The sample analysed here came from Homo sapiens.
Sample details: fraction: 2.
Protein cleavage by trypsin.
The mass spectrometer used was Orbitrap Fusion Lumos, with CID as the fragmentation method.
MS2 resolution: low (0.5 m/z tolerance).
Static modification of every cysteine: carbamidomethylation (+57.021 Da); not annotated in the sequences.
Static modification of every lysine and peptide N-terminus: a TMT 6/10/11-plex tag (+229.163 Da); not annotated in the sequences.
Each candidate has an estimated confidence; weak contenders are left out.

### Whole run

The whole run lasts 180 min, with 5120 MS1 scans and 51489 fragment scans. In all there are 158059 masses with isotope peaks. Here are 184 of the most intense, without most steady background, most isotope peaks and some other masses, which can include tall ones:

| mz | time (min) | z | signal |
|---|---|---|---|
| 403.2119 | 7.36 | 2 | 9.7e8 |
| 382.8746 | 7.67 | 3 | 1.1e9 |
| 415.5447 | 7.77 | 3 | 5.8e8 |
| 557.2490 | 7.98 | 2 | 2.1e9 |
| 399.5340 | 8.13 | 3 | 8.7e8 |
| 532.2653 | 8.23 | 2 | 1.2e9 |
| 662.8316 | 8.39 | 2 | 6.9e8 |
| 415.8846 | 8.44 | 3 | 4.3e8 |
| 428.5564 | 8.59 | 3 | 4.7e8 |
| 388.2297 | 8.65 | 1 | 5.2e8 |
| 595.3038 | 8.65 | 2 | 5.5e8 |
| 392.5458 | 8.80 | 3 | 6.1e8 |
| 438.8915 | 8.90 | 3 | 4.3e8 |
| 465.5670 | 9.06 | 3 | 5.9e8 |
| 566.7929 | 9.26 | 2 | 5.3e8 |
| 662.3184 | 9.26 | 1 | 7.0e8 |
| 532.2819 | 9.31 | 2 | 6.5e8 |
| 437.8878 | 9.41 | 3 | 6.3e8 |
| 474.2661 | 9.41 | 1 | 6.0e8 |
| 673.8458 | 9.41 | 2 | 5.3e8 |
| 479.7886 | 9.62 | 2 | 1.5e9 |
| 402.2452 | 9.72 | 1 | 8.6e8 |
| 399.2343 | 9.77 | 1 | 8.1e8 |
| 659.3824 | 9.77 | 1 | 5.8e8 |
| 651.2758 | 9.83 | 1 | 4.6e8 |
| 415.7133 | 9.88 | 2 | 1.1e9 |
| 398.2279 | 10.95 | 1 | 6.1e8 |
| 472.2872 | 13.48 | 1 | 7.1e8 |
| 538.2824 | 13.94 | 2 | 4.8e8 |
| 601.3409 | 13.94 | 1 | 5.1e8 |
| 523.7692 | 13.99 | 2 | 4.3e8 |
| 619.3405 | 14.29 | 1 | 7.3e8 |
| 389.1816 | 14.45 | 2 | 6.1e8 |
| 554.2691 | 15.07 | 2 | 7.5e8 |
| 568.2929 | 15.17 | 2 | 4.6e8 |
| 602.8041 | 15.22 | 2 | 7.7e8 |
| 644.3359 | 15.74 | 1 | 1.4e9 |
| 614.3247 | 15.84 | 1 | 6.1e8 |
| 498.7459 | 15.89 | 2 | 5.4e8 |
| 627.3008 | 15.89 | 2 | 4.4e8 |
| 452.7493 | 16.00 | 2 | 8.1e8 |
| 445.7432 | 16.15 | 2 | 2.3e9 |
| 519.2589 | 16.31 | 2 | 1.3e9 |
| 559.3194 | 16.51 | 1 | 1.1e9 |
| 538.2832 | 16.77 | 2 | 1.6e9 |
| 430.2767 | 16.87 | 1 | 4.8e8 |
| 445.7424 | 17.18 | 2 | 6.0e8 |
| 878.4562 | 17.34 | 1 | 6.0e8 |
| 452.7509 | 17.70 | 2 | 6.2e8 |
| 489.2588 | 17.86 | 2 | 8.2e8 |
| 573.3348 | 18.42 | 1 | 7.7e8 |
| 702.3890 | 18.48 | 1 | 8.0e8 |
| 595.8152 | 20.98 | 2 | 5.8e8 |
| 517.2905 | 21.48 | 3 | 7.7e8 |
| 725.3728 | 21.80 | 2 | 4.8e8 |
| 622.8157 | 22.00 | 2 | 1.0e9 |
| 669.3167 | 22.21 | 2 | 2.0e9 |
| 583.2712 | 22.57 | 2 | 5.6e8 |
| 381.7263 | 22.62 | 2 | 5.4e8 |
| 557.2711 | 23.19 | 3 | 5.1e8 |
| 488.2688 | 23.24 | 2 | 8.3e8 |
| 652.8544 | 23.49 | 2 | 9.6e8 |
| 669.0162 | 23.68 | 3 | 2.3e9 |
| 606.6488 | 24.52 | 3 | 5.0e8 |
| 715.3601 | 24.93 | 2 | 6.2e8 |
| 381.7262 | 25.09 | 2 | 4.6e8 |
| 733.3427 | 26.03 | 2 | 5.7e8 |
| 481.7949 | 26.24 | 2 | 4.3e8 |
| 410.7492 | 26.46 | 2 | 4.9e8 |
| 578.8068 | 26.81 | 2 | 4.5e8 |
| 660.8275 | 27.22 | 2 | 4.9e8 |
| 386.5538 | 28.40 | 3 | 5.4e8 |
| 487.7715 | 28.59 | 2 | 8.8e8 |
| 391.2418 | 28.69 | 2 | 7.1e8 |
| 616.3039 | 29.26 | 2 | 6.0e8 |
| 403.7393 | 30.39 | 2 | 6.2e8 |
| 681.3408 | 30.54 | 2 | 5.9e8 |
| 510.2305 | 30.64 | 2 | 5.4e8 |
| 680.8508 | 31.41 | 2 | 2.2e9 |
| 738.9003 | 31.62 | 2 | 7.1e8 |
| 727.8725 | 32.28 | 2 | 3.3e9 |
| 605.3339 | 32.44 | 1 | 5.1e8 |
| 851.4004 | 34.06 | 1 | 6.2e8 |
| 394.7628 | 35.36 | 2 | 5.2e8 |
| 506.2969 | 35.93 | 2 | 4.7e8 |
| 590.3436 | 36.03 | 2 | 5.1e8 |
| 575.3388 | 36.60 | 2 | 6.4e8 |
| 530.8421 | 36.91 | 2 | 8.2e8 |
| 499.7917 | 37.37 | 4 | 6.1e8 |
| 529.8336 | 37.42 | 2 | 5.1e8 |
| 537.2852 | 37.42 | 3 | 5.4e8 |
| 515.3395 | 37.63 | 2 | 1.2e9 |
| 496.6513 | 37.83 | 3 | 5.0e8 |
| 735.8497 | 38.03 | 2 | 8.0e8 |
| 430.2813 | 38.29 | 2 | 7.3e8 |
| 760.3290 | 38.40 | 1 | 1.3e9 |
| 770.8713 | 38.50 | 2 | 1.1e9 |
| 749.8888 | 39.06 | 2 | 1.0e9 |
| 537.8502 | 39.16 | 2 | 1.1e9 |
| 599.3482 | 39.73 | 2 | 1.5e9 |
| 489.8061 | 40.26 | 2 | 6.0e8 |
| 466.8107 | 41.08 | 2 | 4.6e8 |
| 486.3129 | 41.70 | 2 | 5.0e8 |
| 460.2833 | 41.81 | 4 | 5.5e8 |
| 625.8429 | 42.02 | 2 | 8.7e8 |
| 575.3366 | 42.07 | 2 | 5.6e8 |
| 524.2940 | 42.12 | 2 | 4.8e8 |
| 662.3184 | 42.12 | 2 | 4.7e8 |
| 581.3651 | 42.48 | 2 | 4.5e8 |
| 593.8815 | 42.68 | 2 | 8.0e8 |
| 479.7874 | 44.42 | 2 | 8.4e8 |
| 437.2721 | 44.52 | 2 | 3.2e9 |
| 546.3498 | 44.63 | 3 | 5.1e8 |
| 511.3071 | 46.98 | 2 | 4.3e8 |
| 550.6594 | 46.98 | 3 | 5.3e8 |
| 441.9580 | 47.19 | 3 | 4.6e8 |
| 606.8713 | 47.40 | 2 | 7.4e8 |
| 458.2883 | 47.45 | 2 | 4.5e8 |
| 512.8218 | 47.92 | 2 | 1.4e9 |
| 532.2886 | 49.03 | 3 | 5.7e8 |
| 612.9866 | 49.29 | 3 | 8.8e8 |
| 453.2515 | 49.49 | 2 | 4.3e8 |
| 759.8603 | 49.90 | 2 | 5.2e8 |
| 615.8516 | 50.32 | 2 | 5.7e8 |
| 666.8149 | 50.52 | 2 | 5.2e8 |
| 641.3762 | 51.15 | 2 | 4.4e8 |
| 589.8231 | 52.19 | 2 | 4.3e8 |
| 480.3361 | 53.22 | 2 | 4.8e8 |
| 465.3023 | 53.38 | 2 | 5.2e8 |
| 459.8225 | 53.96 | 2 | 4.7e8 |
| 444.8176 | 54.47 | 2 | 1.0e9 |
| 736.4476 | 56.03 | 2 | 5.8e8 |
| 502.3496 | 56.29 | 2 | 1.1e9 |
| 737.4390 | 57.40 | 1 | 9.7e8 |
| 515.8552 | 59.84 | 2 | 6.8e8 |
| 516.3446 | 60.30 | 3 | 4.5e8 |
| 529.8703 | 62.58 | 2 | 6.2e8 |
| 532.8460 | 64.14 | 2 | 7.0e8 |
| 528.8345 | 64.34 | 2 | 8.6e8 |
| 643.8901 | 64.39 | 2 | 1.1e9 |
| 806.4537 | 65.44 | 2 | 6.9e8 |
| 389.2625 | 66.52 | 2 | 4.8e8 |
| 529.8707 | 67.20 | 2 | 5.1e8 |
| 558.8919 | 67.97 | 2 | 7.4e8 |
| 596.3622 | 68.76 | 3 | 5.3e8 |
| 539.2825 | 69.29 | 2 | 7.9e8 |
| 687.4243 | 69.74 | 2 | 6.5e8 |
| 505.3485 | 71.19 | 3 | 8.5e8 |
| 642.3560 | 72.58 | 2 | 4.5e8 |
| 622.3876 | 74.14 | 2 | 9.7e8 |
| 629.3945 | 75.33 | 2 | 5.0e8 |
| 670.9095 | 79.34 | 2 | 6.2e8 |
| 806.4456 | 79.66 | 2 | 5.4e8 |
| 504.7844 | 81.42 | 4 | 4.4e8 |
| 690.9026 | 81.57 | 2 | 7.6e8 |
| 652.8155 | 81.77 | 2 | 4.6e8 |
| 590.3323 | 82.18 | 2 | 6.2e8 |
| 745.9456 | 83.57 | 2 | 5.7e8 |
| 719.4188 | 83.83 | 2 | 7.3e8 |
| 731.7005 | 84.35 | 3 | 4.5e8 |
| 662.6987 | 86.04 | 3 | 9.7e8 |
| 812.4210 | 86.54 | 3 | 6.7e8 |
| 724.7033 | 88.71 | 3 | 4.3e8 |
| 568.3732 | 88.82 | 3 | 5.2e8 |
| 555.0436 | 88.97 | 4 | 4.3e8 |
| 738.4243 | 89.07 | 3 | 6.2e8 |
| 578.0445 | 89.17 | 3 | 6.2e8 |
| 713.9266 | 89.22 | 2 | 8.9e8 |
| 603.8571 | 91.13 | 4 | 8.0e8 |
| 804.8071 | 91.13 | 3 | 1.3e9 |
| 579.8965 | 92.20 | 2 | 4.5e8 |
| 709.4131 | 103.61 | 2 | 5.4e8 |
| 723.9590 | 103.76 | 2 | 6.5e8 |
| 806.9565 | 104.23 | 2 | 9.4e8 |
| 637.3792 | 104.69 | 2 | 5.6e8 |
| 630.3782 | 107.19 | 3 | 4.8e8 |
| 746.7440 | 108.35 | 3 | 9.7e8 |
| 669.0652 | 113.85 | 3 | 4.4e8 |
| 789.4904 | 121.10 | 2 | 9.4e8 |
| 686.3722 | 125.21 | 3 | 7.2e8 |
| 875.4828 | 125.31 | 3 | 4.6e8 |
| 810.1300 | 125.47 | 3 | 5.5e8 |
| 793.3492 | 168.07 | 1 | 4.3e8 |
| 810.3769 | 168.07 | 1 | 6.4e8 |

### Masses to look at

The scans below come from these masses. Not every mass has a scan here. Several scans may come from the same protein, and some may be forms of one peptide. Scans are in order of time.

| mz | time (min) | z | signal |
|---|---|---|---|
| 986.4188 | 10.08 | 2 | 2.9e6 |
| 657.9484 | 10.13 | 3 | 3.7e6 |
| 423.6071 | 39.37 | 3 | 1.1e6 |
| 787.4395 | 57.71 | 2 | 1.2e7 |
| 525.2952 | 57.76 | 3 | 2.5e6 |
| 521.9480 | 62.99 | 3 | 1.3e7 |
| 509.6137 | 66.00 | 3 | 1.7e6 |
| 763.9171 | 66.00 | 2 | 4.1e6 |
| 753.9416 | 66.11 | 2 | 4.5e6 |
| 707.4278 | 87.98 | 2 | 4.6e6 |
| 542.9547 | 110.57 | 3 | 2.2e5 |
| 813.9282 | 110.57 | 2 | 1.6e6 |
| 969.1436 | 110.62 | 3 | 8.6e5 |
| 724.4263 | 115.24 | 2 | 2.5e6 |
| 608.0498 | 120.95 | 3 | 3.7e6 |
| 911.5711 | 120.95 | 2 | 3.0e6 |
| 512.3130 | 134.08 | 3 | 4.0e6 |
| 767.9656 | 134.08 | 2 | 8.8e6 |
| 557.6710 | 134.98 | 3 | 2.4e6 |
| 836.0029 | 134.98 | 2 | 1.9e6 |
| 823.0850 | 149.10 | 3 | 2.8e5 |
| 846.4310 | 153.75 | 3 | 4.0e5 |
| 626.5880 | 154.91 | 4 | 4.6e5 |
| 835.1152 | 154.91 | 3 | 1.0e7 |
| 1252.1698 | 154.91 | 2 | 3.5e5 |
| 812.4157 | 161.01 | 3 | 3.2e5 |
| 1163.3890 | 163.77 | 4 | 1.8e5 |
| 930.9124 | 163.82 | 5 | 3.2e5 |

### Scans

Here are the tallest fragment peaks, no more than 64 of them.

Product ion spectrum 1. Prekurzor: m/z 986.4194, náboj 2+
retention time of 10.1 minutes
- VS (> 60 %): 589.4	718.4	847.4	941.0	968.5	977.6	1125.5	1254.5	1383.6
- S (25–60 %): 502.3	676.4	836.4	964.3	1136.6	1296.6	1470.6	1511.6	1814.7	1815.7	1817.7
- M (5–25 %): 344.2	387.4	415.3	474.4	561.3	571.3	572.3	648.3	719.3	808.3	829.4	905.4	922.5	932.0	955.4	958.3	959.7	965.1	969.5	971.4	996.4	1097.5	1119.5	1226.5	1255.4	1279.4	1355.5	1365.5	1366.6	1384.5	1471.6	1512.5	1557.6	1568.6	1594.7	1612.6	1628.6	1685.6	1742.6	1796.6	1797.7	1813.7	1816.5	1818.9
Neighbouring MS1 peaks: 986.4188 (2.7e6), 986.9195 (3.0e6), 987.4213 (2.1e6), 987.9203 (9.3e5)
Explained peaks:
  977.6 prec-H2O²⁺
  1383.6 y11
  1254.5 b10
  1125.5 b9
  847.4 y7
  718.4 y6
  589.4 y5 or b5
  1511.6 b12
  1470.6 y12
  836.4 b7
  1136.6 y9
  502.3 b4
  676.4 b6
  1296.6 y10
  996.4 b8
  1557.6 y13
  415.3 b3
  1097.5 a9
  1685.6 y15
  1797.7 b15
  571.3 b5-H2O or y5-H2O
  808.3 a7
  1471.6 y12 iso1
  1384.5 y11 iso1
  387.4 a3
  1226.5 a10
  648.3 a6
  1612.6 b13
  829.4 y7-H2O
  1365.5 b11-H2O or y11-H2O
  1279.4 y10-NH3
  1255.4 b10 iso1
  1355.5 a11
  561.3 a5
  1594.7 b13-H2O
  1628.6 y14
  1512.5 b12 iso1
  344.2 b2
  474.4 a4
  1119.5 y9-NH3
  719.3 y6 iso1
Peptide candidates:
- GGASSSCCEEEQTQGR (99%)
Protein: 18S rRNA aminocarboxypropyltransferase (TSR3, Q9UJK0)

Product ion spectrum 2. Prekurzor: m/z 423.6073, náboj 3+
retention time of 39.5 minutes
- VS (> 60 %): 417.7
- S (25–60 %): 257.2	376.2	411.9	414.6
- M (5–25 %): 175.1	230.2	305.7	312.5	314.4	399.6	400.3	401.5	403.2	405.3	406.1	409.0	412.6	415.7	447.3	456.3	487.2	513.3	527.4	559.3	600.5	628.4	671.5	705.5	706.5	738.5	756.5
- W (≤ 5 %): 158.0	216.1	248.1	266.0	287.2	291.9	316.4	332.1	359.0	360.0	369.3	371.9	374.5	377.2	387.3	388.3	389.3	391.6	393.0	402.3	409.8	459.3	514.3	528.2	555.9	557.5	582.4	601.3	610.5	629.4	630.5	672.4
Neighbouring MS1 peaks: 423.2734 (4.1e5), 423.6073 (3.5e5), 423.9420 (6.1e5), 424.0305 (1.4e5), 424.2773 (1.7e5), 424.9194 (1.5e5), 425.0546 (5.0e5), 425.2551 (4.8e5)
Explained peaks:
  417.7 prec-H2O³⁺
  376.2 y1
  257.2 y2²⁺
  513.3 y2
  756.5 b5
  527.4 b3
  628.4 b4
  447.3 b6²⁺
  305.7 b4-H2O²⁺
  738.5 b5-H2O
  629.4 b4 iso1
  371.9 y4²⁺
  377.2 y1 iso1
  514.3 y2 iso1
Peptide candidates:
- ALLTQHK (90%)
Protein: DNA-(apurinic or apyrimidinic site) endonuclease 2 (APEX2, Q9UBZ4)

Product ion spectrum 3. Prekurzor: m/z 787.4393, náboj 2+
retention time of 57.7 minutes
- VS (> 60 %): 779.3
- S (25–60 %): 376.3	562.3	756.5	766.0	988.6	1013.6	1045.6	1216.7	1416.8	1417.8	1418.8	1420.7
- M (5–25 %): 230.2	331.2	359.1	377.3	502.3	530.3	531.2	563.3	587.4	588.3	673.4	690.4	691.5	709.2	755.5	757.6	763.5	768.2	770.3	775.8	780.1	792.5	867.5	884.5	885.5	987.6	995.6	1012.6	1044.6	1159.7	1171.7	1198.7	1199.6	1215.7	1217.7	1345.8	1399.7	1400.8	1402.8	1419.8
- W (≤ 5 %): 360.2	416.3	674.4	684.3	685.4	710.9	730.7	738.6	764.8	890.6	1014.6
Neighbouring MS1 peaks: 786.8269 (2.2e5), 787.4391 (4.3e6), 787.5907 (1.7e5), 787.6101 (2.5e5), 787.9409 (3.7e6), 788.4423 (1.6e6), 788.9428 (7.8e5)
Explained peaks:
  779.3 prec-NH3²⁺
  562.3 y2
  376.3 y1
  530.3 b3
  1012.6 b8
  587.4 b4
  359.1 b1
  690.4 y3
  1044.6 y7
  987.6 y6
  884.5 b7
  1215.7 y9
  588.3 b4 iso1
  995.6 b8-NH3
  331.2 a1
  377.3 y1 iso1
  502.3 a3
  673.4 y3-NH3
  867.5 b7-NH3
  416.3 b2
  890.6 y5
  684.3 b5
  360.2 b1 iso1
Peptide candidates:
- EGNGPVTQWK (99%)
Protein: Spindlin-1 (SPIN1, Q9Y657)

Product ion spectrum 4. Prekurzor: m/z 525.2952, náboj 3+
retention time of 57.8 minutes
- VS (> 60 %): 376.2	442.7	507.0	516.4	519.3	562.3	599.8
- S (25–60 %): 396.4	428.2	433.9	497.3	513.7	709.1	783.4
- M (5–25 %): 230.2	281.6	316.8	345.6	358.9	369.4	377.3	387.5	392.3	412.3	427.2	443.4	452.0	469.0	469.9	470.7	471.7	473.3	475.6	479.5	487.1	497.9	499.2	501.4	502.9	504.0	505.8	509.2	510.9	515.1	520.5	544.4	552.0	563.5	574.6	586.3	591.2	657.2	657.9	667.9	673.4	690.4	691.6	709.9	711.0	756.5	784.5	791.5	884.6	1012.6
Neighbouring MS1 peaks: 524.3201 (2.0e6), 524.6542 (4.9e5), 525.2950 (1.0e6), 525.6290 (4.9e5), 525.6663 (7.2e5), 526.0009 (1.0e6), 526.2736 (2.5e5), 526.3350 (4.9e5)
The same neutral mass as scan 3, in a different charge state and at about the same time. Recurring here: scan 3's b7, b8, y1, y2 and y3.
Explained peaks:
  519.3 prec-H2O³⁺
  599.8 b9²⁺
  562.3 y2
  442.7 b7²⁺
  376.2 y1
  507.0 b8²⁺
  783.4 b6
  433.9 b7-H2O²⁺
  396.4 y4²⁺
  392.3 b6²⁺
  497.9 b8-H2O²⁺
  690.4 y3
  563.5 y2 iso1
  377.3 y1 iso1
  784.5 b6 iso1
  791.5 y4
  884.6 b7
  544.4 y2-H2O
  1012.6 b8
  673.4 y3-NH3
Peptide candidates:
- EGNGPVTQWK (98%)
Protein: Spindlin-1 (SPIN1, Q9Y657)

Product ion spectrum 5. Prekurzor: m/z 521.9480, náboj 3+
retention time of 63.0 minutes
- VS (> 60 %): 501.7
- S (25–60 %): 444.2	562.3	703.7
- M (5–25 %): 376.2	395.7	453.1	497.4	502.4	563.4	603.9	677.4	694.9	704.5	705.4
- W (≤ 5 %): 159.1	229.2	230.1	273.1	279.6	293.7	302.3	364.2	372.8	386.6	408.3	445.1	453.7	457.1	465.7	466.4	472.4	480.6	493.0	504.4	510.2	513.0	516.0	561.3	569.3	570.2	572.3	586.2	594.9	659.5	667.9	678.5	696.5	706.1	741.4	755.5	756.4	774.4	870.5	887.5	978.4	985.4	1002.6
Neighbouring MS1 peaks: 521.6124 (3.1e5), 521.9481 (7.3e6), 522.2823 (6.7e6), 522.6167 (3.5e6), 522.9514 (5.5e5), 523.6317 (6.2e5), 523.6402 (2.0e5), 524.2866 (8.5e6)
Explained peaks:
  501.7 b6²⁺
  562.3 y2
  444.2 b5²⁺
  677.4 y3
  376.2 y1
  563.4 y2 iso1
  516.0 prec-H2O³⁺
  569.3 b3-NH3
  293.7 b3²⁺
  659.5 y3-H2O
  678.5 y3 iso1
  1002.6 b6
  594.9 b7²⁺
  386.6 b4²⁺
  570.2 b3-NH3 iso1
Peptide candidates:
- AREWDDWK (99%)
Protein: Immunoglobulin-binding protein 1 (IGBP1, P78318) (or a close relative)

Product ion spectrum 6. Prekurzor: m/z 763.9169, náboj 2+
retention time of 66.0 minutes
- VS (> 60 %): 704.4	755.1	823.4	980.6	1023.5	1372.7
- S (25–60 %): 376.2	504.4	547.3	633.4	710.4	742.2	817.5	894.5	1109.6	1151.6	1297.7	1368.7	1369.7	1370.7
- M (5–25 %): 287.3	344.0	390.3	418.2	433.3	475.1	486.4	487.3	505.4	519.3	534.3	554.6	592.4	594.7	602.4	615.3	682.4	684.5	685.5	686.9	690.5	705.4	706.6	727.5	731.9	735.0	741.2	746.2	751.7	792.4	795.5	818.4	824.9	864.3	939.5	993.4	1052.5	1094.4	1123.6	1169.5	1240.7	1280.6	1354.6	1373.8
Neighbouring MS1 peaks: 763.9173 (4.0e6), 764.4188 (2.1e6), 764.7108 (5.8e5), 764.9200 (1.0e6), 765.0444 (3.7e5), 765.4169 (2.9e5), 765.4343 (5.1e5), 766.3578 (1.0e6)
Explained peaks:
  1023.5 b7
  980.6 y6
  823.4 b5
  755.1 prec-H2O²⁺
  704.4 y4
  710.4 b4
  504.4 y2
  547.3 b3
  894.5 b6
  633.4 y3
  817.5 y5
  376.2 y1
  1109.6 y7
  1151.6 b8
  519.3 a3
  487.3 y2-NH3
  418.2 b2
  705.4 y4 iso1
  795.5 a5
  390.3 a2
  818.4 y5 iso1
  486.4 y2-H2O
  287.3 b1
  1123.6 a8
  1240.7 y8
  615.3 y3-H2O
  505.4 y2 iso1
Peptide candidates:
- GMEYLAEQK (99%)
Protein: Macrophage-stimulating protein receptor (MST1R, Q04912)

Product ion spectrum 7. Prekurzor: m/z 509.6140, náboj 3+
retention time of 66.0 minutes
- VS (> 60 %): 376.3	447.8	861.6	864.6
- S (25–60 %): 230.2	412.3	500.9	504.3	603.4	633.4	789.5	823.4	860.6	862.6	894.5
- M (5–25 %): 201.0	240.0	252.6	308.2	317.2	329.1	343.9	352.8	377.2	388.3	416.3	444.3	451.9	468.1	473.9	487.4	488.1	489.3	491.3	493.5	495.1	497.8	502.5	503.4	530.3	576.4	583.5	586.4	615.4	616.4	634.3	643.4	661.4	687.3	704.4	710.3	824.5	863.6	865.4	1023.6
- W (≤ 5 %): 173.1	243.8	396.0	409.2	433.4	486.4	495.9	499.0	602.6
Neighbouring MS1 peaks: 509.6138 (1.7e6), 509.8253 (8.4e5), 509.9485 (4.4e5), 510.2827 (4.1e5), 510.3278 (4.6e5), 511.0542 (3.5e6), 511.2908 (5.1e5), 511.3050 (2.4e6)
The same neutral mass as scan 6, at another charge and at about the same time. Shared peaks include that scan's b4, b5, b6, b7, y1, y2, y3 and y4.
Explained peaks:
  447.8 b6²⁺
  376.3 y1
  823.4 b5
  504.3 y2
  894.5 b6
  412.3 b5²⁺
  633.4 y3
  352.8 y4²⁺
  710.3 b4
  530.3 b3-NH3
  317.2 y3²⁺
  343.9 y4-H2O²⁺
  503.4 b7-H2O²⁺
  487.4 y2-NH3
  252.6 y2²⁺
  576.4 b8²⁺
  704.4 y4
  616.4 y3-NH3
  1023.6 b7
  615.4 y3-H2O
  824.5 b5 iso1
  377.2 y1 iso1
  634.3 y3 iso1
  409.2 y5²⁺
  486.4 y2-H2O
Peptide candidates:
- GMEYLAEQK (99%)
Protein: Macrophage-stimulating protein receptor (MST1R, Q04912)

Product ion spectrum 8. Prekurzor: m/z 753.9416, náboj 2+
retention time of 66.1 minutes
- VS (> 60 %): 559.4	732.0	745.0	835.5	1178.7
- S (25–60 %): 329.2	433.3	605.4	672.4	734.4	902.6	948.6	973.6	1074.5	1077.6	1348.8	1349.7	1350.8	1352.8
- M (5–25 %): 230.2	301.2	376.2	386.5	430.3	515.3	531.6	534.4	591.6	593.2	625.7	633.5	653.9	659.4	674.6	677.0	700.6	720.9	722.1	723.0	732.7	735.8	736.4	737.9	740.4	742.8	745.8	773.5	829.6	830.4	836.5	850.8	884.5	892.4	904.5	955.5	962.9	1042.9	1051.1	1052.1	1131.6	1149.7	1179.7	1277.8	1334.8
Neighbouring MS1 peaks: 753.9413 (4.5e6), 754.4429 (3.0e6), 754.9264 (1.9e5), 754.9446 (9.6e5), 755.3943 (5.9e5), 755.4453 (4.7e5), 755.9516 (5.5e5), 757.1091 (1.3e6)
Explained peaks:
  1178.7 y9
  745.0 prec-H2O²⁺
  559.4 b3
  835.5 y6
  605.4 y4
  902.6 b6
  948.6 y7
  973.6 b7
  1077.6 y8
  734.4 y5
  672.4 b4
  1074.5 b8
  433.3 y2
  329.2 b1
  773.5 b5
  884.5 b6-H2O
  534.4 y3
  430.3 b2
  301.2 a1
  836.5 y6 iso1
  1179.7 y9 iso1
  376.2 y1
  1131.6 b9
  955.5 b7-H2O
Peptide candidates:
- VTELTEATGK (99%)
Protein: Caspase recruitment domain-containing protein 6 (CARD6, Q9BX69)

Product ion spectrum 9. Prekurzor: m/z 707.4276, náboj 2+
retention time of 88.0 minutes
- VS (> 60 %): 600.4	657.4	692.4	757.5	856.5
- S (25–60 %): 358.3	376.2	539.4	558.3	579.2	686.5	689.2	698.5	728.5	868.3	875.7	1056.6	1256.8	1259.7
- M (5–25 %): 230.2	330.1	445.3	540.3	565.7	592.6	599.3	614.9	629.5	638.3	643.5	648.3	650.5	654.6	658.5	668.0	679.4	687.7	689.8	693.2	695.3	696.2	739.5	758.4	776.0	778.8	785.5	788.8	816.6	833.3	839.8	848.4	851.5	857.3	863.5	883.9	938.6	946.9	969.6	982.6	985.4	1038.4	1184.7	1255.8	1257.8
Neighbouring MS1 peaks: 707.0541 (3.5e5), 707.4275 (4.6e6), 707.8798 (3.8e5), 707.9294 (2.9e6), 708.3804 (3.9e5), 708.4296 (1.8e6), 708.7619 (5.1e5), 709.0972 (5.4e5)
Explained peaks:
  757.5 y4
  657.4 b4
  856.5 y5
  686.5 y3
  1056.6 y7
  558.3 b3
  539.4 y2
  728.5 b5
  698.5 prec-H2O²⁺
  875.7 b6
  358.3 b1
  376.2 y1
  445.3 b2
  969.6 y6
  658.5 b4 iso1
  758.4 y4 iso1
  687.7 y3 iso1
  330.1 a1
Peptide candidates:
- QSLVAFYK (99%)
Protein: Unhealthy ribosome biogenesis protein 2 homolog (URB2, Q14146)

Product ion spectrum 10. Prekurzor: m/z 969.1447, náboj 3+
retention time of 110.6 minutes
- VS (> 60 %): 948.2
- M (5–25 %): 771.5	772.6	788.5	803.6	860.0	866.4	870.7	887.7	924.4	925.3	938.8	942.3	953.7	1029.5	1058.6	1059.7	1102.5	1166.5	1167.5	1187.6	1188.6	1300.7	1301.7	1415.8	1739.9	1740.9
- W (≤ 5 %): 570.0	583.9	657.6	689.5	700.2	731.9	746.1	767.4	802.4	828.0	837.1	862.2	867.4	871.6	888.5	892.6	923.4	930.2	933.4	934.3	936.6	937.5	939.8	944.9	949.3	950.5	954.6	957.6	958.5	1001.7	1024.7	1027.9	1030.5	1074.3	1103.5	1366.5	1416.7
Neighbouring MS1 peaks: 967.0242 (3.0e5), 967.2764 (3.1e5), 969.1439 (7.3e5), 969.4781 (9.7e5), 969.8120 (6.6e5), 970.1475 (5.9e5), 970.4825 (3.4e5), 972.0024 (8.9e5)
Explained peaks:
  803.6 b11²⁺
  870.7 y15²⁺
  1166.5 b7
  1058.6 y9
  1300.7 y11
  1029.5 b6
  1740.9 y15 iso1
  1187.6 y10
  924.4 b13²⁺
  1739.9 y15
  866.4 b5
  1167.5 b7 iso1
  1415.8 y12
  860.0 b12²⁺
  788.5 y6
  1188.6 y10 iso1
  1301.7 y11 iso1
  1416.7 y12 iso1
  583.9 b7²⁺
  1001.7 y8
  689.5 b9²⁺
  867.4 b5 iso1
  1030.5 b6 iso1
  767.4 b4
Peptide candidates:
- CETM[Oxidation]VYHPNIDLEGNVCLNILR (99%)
Protein: NEDD8-conjugating enzyme Ubc12 (UBE2M, P61081)

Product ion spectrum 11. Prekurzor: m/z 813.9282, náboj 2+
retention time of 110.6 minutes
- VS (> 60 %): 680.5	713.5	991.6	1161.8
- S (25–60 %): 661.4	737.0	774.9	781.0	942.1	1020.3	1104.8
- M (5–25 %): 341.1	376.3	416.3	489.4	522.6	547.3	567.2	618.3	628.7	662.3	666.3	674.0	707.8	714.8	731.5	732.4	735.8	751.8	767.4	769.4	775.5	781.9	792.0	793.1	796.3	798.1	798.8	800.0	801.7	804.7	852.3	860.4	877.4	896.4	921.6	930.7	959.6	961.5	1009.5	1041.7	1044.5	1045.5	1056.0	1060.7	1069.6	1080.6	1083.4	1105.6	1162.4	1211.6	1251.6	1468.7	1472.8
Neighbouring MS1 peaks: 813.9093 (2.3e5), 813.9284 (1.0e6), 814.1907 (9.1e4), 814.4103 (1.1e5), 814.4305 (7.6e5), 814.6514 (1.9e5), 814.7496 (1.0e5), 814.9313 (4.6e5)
Explained peaks:
  713.5 b4-H2O
  680.5 y5
  731.5 b4
  1211.6 y10
  804.7 prec-H2O²⁺
  767.4 y6
  618.3 b3
  860.4 b5
  1080.6 y9
  567.2 y4
  896.4 y7
  416.3 b1
  1060.7 b7
  1009.5 y8
  547.3 b2
Peptide candidates:
- WMALESLQTYR (99%)
Protein: Macrophage-stimulating protein receptor (MST1R, Q04912)

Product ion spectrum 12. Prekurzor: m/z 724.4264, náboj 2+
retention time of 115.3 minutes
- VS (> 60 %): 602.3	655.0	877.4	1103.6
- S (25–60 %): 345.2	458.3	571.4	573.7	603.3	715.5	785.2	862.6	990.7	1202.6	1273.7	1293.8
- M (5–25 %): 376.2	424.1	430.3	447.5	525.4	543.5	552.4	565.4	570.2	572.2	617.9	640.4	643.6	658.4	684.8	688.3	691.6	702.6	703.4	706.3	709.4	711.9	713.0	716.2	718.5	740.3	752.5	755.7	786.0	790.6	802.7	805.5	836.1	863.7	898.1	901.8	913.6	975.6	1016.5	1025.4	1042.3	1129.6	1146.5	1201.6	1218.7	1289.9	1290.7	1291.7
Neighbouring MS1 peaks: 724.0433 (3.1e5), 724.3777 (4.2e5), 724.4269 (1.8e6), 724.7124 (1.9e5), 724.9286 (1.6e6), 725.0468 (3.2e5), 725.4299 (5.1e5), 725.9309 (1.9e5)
Explained peaks:
  1103.6 y10
  877.4 y8
  345.2 b1 or y3
  990.7 y9
  571.4 b3
  458.3 b2
  1273.7 b10
  862.6 b6
  715.5 prec-H2O²⁺
  1202.6 b9
  658.4 b4
  975.6 b7
  430.3 a2 or y8-H2O²⁺
  790.6 y7
  543.5 a3 or y10-H2O²⁺
  805.5 b5
  863.7 b6 iso1
  552.4 y10²⁺
  572.2 b3 iso1
  640.4 b4-H2O
Peptide candidates:
- DLISFGLQVAR (99%)
Protein: Macrophage-stimulating protein receptor (MST1R, Q04912)

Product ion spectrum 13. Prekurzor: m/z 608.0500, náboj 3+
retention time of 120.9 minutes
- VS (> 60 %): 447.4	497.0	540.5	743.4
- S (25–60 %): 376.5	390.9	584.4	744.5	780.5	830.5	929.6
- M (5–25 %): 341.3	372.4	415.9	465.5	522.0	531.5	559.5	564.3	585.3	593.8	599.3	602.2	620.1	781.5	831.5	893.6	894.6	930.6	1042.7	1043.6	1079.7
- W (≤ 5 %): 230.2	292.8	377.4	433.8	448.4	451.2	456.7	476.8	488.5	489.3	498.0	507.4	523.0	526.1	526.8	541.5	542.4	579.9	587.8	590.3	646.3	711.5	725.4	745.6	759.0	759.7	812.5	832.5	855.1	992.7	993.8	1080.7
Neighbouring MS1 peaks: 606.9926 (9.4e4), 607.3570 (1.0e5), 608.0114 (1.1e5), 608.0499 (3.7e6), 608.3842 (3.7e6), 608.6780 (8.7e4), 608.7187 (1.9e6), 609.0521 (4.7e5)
Explained peaks:
  540.5 b8²⁺
  447.4 b6²⁺
  743.4 y7
  497.0 b7²⁺
  830.5 y8
  390.9 b5²⁺
  929.6 y9
  744.5 y7 iso1
  780.5 b5
  584.4 b3
  372.4 y7²⁺
  930.6 y9 iso1
  831.5 y8 iso1
  893.6 b6
  522.0 y10²⁺
  1042.7 y10
  602.2 prec-H2O³⁺
  531.5 b8-H2O²⁺
  465.5 y9²⁺
  415.9 y8²⁺
  894.6 b6 iso1
  620.1 y12²⁺
  585.3 b3 iso1
  1079.7 b8
  559.5 y5
  1080.7 b8 iso1
  992.7 b7
  579.9 b9-H2O²⁺
  993.8 b7 iso1
  725.4 y7-H2O
  711.5 b12²⁺
  812.5 y8-H2O
Peptide candidates:
- LLQPVIVSPSGTILR (99%)
Protein: Syntaxin-binding protein 5 (STXBP5, Q5T5C0)

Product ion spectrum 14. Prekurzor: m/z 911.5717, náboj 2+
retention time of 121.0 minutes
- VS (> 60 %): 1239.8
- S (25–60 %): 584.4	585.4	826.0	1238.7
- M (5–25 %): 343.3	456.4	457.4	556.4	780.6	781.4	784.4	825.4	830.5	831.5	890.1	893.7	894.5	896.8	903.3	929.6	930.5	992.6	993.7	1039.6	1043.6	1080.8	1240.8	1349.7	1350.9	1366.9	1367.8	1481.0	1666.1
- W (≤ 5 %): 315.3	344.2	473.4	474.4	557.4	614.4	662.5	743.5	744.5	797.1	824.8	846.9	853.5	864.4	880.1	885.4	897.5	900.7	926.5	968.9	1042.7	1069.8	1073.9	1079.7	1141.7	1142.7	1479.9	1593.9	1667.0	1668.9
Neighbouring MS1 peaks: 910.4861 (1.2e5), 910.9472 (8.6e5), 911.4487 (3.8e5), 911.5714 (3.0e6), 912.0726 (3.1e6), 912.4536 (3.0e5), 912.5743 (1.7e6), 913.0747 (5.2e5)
The same neutral mass as scan 13, in a different charge state and at about the same time. The peaks in common include that scan's b5, b6, b7, b8, y7, y8, y9 and y10.
Explained peaks:
  1238.7 y12
  584.4 b3
  456.4 b2
  343.3 b1
  830.5 y8
  929.6 y9
  893.7 b6
  1349.7 y13-NH3
  780.6 b5
  1366.9 y13
  556.4 a3
  992.6 b7
  457.4 b2 iso1
  315.3 a1
  1042.7 y10
  1479.9 y14
  1079.7 b8
  743.5 y7
  1141.7 y11
Peptide candidates:
- LLQPVIVSPSGTILR (99%)
Protein: Syntaxin-binding protein 5 (STXBP5, Q5T5C0)

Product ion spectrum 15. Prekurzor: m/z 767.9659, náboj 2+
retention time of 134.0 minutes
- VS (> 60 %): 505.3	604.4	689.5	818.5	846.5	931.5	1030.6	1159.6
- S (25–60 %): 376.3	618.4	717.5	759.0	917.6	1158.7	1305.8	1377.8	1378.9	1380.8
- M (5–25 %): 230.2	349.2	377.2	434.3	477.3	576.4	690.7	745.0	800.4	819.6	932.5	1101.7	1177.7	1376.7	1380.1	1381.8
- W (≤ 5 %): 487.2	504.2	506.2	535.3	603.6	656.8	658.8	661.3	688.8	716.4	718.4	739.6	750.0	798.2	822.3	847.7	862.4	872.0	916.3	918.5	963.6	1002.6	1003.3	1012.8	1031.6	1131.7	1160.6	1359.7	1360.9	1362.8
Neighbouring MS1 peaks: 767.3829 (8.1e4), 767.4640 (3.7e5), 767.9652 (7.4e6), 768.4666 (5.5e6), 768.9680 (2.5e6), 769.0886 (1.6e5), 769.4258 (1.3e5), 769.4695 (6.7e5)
Explained peaks:
  689.5 y4
  931.5 y6
  1030.6 y7
  505.3 y2 or b3
  846.5 b6
  604.4 b4
  818.5 y5
  1159.6 b9
  1158.7 y9
  717.5 b5
  917.6 b7
  376.3 y1
  618.4 y3
  759.0 prec-H2O²⁺
  377.2 b1
  434.3 b2
  477.3 a3
  1101.7 y8
  576.4 a4
  932.5 y6 iso1
  800.4 y5-H2O
  349.2 a1
  819.6 y5 iso1
  1131.7 a9
  718.4 b5 iso1
  847.7 b6 iso1
  1031.6 y7 iso1
  1160.6 b9 iso1
  1002.6 a8
  918.5 b7 iso1
Peptide candidates:
- FGAVLEALEK (99%)
Protein: Coiled-coil and C2 domain-containing protein 1B (CC2D1B, Q5T0F9)

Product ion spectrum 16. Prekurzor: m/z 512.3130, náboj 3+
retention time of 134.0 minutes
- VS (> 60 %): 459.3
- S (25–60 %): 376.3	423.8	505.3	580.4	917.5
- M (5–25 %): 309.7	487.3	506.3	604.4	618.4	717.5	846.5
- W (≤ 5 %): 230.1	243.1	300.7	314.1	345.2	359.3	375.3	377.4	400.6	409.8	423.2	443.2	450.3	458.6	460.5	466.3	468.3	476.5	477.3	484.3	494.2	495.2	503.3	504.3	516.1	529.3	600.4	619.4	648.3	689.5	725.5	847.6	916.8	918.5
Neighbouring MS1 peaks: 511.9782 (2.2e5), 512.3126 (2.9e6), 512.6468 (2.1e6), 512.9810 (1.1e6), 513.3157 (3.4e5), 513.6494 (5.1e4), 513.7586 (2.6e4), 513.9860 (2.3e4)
Same neutral mass as scan 15, in a different charge state and at about the same time. The peaks in common include scan 15's b4, b5, b6, b7, y1, y3 and y4.
Explained peaks:
  459.3 b7²⁺
  505.3 y2 or b3
  423.8 b6²⁺
  376.3 y1
  917.5 b7
  618.4 y3
  846.5 b6
  604.4 b4
  309.7 y3²⁺
  717.5 b5
  345.2 y4²⁺
  918.5 b7 iso1
  689.5 y4
  477.3 a3
  409.8 y5²⁺
  600.4 y3-H2O
  847.6 b6 iso1
  619.4 y3 iso1
Peptide candidates:
- FGAVLEALEK (99%)
Protein: Coiled-coil and C2 domain-containing protein 1B (CC2D1B, Q5T0F9)

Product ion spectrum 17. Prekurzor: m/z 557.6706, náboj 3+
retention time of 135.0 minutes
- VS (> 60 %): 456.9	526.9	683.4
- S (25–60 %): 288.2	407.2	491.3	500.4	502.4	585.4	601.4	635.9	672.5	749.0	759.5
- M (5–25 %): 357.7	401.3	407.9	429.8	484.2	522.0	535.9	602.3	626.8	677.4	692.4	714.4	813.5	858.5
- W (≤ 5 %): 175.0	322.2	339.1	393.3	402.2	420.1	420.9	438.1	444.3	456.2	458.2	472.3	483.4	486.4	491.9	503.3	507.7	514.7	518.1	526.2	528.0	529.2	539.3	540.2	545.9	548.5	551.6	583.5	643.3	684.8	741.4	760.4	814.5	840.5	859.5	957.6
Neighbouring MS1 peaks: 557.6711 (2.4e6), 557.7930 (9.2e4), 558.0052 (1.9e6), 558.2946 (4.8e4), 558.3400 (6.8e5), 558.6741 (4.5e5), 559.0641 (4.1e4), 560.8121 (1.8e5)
Explained peaks:
  526.9 b9-H2O²⁺
  683.4 b12-H2O²⁺
  456.9 b7²⁺
  601.4 y5
  407.2 b6²⁺
  635.9 b11²⁺
  759.5 y7
  585.4 b10²⁺
  500.4 b8²⁺
  502.4 y4
  749.0 b13²⁺
  288.2 y2
  491.3 b8-H2O²⁺
  672.5 y6
  401.3 y3
  858.5 y8
  813.5 b6
  714.4 b5
  357.7 b5²⁺
  626.8 b11-H2O²⁺
  535.9 b9²⁺
  692.4 b12²⁺
  429.8 y8²⁺
  602.3 y5 iso1
  484.2 y4-H2O
  643.3 b4
  760.4 y7 iso1
  175.0 y1
  741.4 y7-H2O
  814.5 b6 iso1
  840.5 y8-H2O
  859.5 y8 iso1
  503.3 y4 iso1
  957.6 y9
  402.2 y3 iso1
Peptide candidates:
- ADVQAVVSAVTLLR (99%)
Protein: Unhealthy ribosome biogenesis protein 2 homolog (URB2, Q14146)

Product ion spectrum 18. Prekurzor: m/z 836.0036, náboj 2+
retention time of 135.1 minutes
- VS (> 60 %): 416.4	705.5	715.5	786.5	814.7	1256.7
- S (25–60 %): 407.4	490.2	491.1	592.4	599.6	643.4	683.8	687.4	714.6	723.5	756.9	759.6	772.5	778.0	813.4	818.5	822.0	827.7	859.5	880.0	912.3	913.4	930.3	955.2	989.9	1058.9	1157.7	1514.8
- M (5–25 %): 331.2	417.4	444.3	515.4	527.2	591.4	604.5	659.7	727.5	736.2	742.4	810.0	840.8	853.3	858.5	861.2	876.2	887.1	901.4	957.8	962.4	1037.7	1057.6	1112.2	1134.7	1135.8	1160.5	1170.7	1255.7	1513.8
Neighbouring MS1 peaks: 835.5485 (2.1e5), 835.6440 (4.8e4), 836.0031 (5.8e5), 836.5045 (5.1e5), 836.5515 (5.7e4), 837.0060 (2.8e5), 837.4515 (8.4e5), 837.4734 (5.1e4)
The same neutral mass as scan 17, in a different charge state and at about the same time. Shared peaks include that scan's b4, b5, b6, y7, y8 and y9.
Explained peaks:
  416.4 b2
  643.4 b4
  714.6 b5
  759.6 y7
  813.4 b6
  1255.7 y12
  417.4 b2 iso1
  858.5 y8
  515.4 b3
  957.8 y9
Peptide candidates:
- ADVQAVVSAVTLLR (90%)
Protein: Unhealthy ribosome biogenesis protein 2 homolog (URB2, Q14146)

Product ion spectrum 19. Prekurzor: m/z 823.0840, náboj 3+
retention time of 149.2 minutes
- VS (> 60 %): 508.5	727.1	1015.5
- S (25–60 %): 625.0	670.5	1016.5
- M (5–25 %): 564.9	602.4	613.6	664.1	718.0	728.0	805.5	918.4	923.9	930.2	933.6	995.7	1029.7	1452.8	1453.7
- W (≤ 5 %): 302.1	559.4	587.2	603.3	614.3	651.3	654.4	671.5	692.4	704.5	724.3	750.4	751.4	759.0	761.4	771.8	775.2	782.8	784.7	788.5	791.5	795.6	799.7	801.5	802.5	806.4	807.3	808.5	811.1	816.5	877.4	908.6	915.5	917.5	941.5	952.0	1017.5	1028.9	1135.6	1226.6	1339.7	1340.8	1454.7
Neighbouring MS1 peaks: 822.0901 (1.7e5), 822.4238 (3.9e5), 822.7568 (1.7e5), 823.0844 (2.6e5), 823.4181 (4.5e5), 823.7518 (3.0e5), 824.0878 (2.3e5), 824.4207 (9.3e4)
Explained peaks:
  727.1 b11²⁺
  1015.5 y8
  508.5 y8²⁺
  1016.5 y8 iso1
  670.5 b10²⁺
  1452.8 b11
  1453.7 b11 iso1
  718.0 b11-H2O²⁺
  613.6 b9²⁺
  918.4 y7
  564.9 y9²⁺
  692.4 b4
  807.3 b5
  1339.7 b10
  750.4 y5
  1226.6 b9
  587.2 y4
  1340.8 b10 iso1
  908.6 b6
Peptide candidates:
- MAFLDTTGCLIPPAYEPWR (99%)
Protein: Syntaxin-binding protein 5 (STXBP5, Q5T5C0)

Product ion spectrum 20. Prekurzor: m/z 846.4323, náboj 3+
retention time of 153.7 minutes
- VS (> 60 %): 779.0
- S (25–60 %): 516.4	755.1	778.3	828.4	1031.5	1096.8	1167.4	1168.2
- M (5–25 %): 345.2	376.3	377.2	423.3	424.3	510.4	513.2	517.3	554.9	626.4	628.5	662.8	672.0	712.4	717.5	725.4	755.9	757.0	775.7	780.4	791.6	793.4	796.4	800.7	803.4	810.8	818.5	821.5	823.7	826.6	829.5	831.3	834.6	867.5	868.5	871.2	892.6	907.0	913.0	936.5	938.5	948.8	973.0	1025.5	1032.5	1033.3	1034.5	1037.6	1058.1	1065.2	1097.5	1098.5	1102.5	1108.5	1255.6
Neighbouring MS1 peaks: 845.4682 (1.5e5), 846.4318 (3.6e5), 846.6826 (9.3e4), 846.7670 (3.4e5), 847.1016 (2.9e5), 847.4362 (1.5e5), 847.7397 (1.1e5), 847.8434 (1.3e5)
Explained peaks:
  1096.8 y11 or y21²⁺
  712.4 b11-H2O²⁺
  867.5 y8
  757.0 b12²⁺
  1025.5 y10
  803.4 b5-H2O
  796.4 y7
  725.4 y6
  626.4 y5
  821.5 b5
  513.2 y4
  1108.5 b8
  938.5 y9
  1037.6 b7
  1255.6 b9
  791.6 b13-H2O²⁺
  345.2 b1
  800.7 b13²⁺
  868.5 y8 iso1
Peptide candidates:
- N[Deamidated]FESLSEAFSVASAAAVLSHNR (95%)
Protein: Dolichyl-diphosphooligosaccharide--protein glycosyltransferase subunit 2 (RPN2, P04844)

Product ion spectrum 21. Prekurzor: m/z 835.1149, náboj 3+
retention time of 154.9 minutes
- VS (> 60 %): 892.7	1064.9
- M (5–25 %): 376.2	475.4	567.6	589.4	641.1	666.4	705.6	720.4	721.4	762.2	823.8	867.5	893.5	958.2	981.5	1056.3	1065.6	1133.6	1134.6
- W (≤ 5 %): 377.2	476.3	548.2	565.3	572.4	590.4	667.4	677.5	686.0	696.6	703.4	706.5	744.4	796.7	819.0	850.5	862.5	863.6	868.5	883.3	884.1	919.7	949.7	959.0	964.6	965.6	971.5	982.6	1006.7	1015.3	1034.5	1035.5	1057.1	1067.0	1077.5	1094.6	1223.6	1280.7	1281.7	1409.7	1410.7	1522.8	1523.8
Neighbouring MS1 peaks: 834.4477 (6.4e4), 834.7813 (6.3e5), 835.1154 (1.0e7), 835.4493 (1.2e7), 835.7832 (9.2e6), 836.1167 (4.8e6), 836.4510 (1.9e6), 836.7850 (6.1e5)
Explained peaks:
  1064.9 b17²⁺
  892.7 b14²⁺
  376.2 y1
  720.4 y4
  589.4 y3
  705.6 b11²⁺
  1133.6 b9
  567.6 b9²⁺
  981.5 y6
  762.2 b12²⁺
  666.4 b4
  475.4 y2
  867.5 y5
  1134.6 b9 iso1
  958.2 b15²⁺
  721.4 y4 iso1
  982.6 y6 iso1
  590.4 y3 iso1
  1034.5 b8
  862.5 b6
  868.5 y5 iso1
  377.2 y1 iso1
  667.4 b4 iso1
  703.4 y4-NH3
  572.4 y3-NH3
  964.6 y6-NH3
  1409.7 b11
  686.0 y9²⁺
  1094.6 y7
  1035.5 b8 iso1
  819.0 b13²⁺
  1410.7 b11 iso1
  1522.8 b12
  1523.8 b12 iso1
  565.3 b3
  476.3 y2 iso1
  863.6 b6 iso1
  965.6 y6-NH3 iso1
Peptide candidates:
- TSFTPVGDVFELNFMNVK (99%)
Protein: Dolichyl-diphosphooligosaccharide--protein glycosyltransferase subunit 2 (RPN2, P04844)

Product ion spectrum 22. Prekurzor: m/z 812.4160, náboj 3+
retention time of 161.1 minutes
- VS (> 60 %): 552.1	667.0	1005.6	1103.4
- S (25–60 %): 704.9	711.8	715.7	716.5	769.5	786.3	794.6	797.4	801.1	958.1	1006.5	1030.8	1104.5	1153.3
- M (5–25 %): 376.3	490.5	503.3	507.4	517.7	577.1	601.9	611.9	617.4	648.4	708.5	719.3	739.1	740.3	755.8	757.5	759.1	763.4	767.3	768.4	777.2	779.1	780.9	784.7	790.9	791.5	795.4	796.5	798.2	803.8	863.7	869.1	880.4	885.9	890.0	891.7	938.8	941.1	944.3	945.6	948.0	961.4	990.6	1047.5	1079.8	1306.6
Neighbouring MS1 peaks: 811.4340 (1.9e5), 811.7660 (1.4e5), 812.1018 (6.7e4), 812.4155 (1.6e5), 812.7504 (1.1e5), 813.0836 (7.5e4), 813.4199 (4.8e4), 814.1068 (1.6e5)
Explained peaks:
  1103.4 y9
  667.0 b10²⁺
  552.1 y9²⁺
  1005.6 b7
  1104.5 y9 iso1
  769.5 b5-H2O
  715.7 b11²⁺ or y12²⁺
  617.4 b9²⁺
  601.9 y10²⁺
Peptide candidates:
- TLLDDFAPMVPQLCEMLGR (90%)
Protein: Importin-13 (IPO13, O94829)

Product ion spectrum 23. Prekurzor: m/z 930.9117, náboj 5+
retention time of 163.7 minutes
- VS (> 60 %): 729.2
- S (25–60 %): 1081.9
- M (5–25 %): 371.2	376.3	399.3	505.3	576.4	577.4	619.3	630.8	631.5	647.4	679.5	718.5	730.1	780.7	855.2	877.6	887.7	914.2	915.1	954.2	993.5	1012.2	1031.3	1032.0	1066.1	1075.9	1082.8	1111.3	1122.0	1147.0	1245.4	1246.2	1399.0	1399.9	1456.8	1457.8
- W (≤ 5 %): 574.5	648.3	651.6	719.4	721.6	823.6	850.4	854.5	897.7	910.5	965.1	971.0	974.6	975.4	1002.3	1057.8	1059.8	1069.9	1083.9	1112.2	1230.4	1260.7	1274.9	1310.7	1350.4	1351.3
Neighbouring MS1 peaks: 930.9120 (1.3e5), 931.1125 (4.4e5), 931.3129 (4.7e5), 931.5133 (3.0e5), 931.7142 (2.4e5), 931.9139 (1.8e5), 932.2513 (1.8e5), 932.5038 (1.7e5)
Explained peaks:
  729.2 b9²⁺
  1081.9 b16²⁺
  1245.4 y23²⁺
  647.4 y4
  1399.0 y26²⁺
  576.4 y3
  1456.8 b9
  718.5 y5
  505.3 y2
  1457.8 b9 iso1
  887.7 y16²⁺
  679.5 b8²⁺
  376.3 y1
  577.4 y3 iso1
  719.4 y5 iso1
  1350.4 y25²⁺
  854.5 b12²⁺
  648.3 y4 iso1
  1260.7 b7
  574.5 b6²⁺
Peptide candidates:
- KVNFAELPVPPGFPPIPGLESTMGVEEDAVAATLAAAEK (90%)
Protein: Coiled-coil and C2 domain-containing protein 1B (CC2D1B, Q5T0F9)

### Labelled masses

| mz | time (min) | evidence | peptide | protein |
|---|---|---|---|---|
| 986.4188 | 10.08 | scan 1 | GGASSSCCEEEQTQGR | TSR3 |
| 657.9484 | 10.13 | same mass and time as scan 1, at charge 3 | GGASSSCCEEEQTQGR | TSR3 |
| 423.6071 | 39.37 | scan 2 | ALLTQHK | APEX2 |
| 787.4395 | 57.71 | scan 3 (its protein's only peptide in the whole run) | EGNGPVTQWK | SPIN1 (rests on one peptide) |
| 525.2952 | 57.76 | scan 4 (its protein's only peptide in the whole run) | EGNGPVTQWK | SPIN1 (rests on one peptide) |
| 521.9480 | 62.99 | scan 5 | AREWDDWK | IGBP1 (or a close relative) |
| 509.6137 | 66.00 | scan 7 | GMEYLAEQK | MST1R |
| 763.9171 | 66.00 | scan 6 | GMEYLAEQK | MST1R |
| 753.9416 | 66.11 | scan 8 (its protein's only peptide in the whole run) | VTELTEATGK | CARD6 (rests on one peptide) |
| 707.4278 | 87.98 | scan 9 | QSLVAFYK | URB2 |
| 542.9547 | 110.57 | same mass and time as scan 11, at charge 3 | WMALESLQTYR | MST1R |
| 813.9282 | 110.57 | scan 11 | WMALESLQTYR | MST1R |
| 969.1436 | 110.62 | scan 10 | CETM[Oxidation]VYHPNIDLEGNVCLNILR | UBE2M |
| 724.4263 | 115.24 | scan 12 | DLISFGLQVAR | MST1R |
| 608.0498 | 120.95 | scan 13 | LLQPVIVSPSGTILR | STXBP5 |
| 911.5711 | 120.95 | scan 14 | LLQPVIVSPSGTILR | STXBP5 |
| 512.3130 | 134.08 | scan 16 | FGAVLEALEK | CC2D1B |
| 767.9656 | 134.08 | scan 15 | FGAVLEALEK | CC2D1B |
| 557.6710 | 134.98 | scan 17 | ADVQAVVSAVTLLR | URB2 |
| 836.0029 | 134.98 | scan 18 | ADVQAVVSAVTLLR | URB2 |
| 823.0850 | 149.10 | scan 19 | MAFLDTTGCLIPPAYEPWR | STXBP5 |
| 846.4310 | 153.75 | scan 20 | N[Deamidated]FESLSEAFSVASAAAVLSHNR | RPN2 |
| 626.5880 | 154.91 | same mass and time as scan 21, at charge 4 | TSFTPVGDVFELNFMNVK | RPN2 |
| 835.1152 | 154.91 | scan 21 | TSFTPVGDVFELNFMNVK | RPN2 |
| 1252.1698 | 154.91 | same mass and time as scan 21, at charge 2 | TSFTPVGDVFELNFMNVK | RPN2 |
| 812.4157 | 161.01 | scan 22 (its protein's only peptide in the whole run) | TLLDDFAPMVPQLCEMLGR | IPO13 (rests on one peptide) |
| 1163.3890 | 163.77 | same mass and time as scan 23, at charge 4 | KVNFAELPVPPGFPPIPGLESTMGVEEDAVAATLAAAEK | CC2D1B |
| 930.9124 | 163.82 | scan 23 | KVNFAELPVPPGFPPIPGLESTMGVEEDAVAATLAAAEK | CC2D1B |

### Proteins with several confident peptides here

- Scans 6, 7, 11 and 12: 3 peptides of Macrophage-stimulating protein receptor (MST1R, Q04912). These scans cover residues 1184-1203 and 1253-1263 of its 1400 residues.
- Scans 9, 17 and 18: 2 peptides of Unhealthy ribosome biogenesis protein 2 homolog (URB2, Q14146). These scans cover residues 50-57 and 1262-1275 of its 1524 residues.
- Scans 13, 14 and 19: 2 peptides of Syntaxin-binding protein 5 (STXBP5, Q5T5C0). These scans cover residues 839-853 and 861-879 of its 1151 residues.
- Scans 15, 16 and 23: 2 peptides of Coiled-coil and C2 domain-containing protein 1B (CC2D1B, Q5T0F9). These scans cover residues 316-325 and 433-471 of its 858 residues.
- Scans 20 and 21: 2 peptides of Dolichyl-diphosphooligosaccharide--protein glycosyltransferase subunit 2 (RPN2, P04844). These scans cover residues 245-266 and 323-340 of its 631 residues.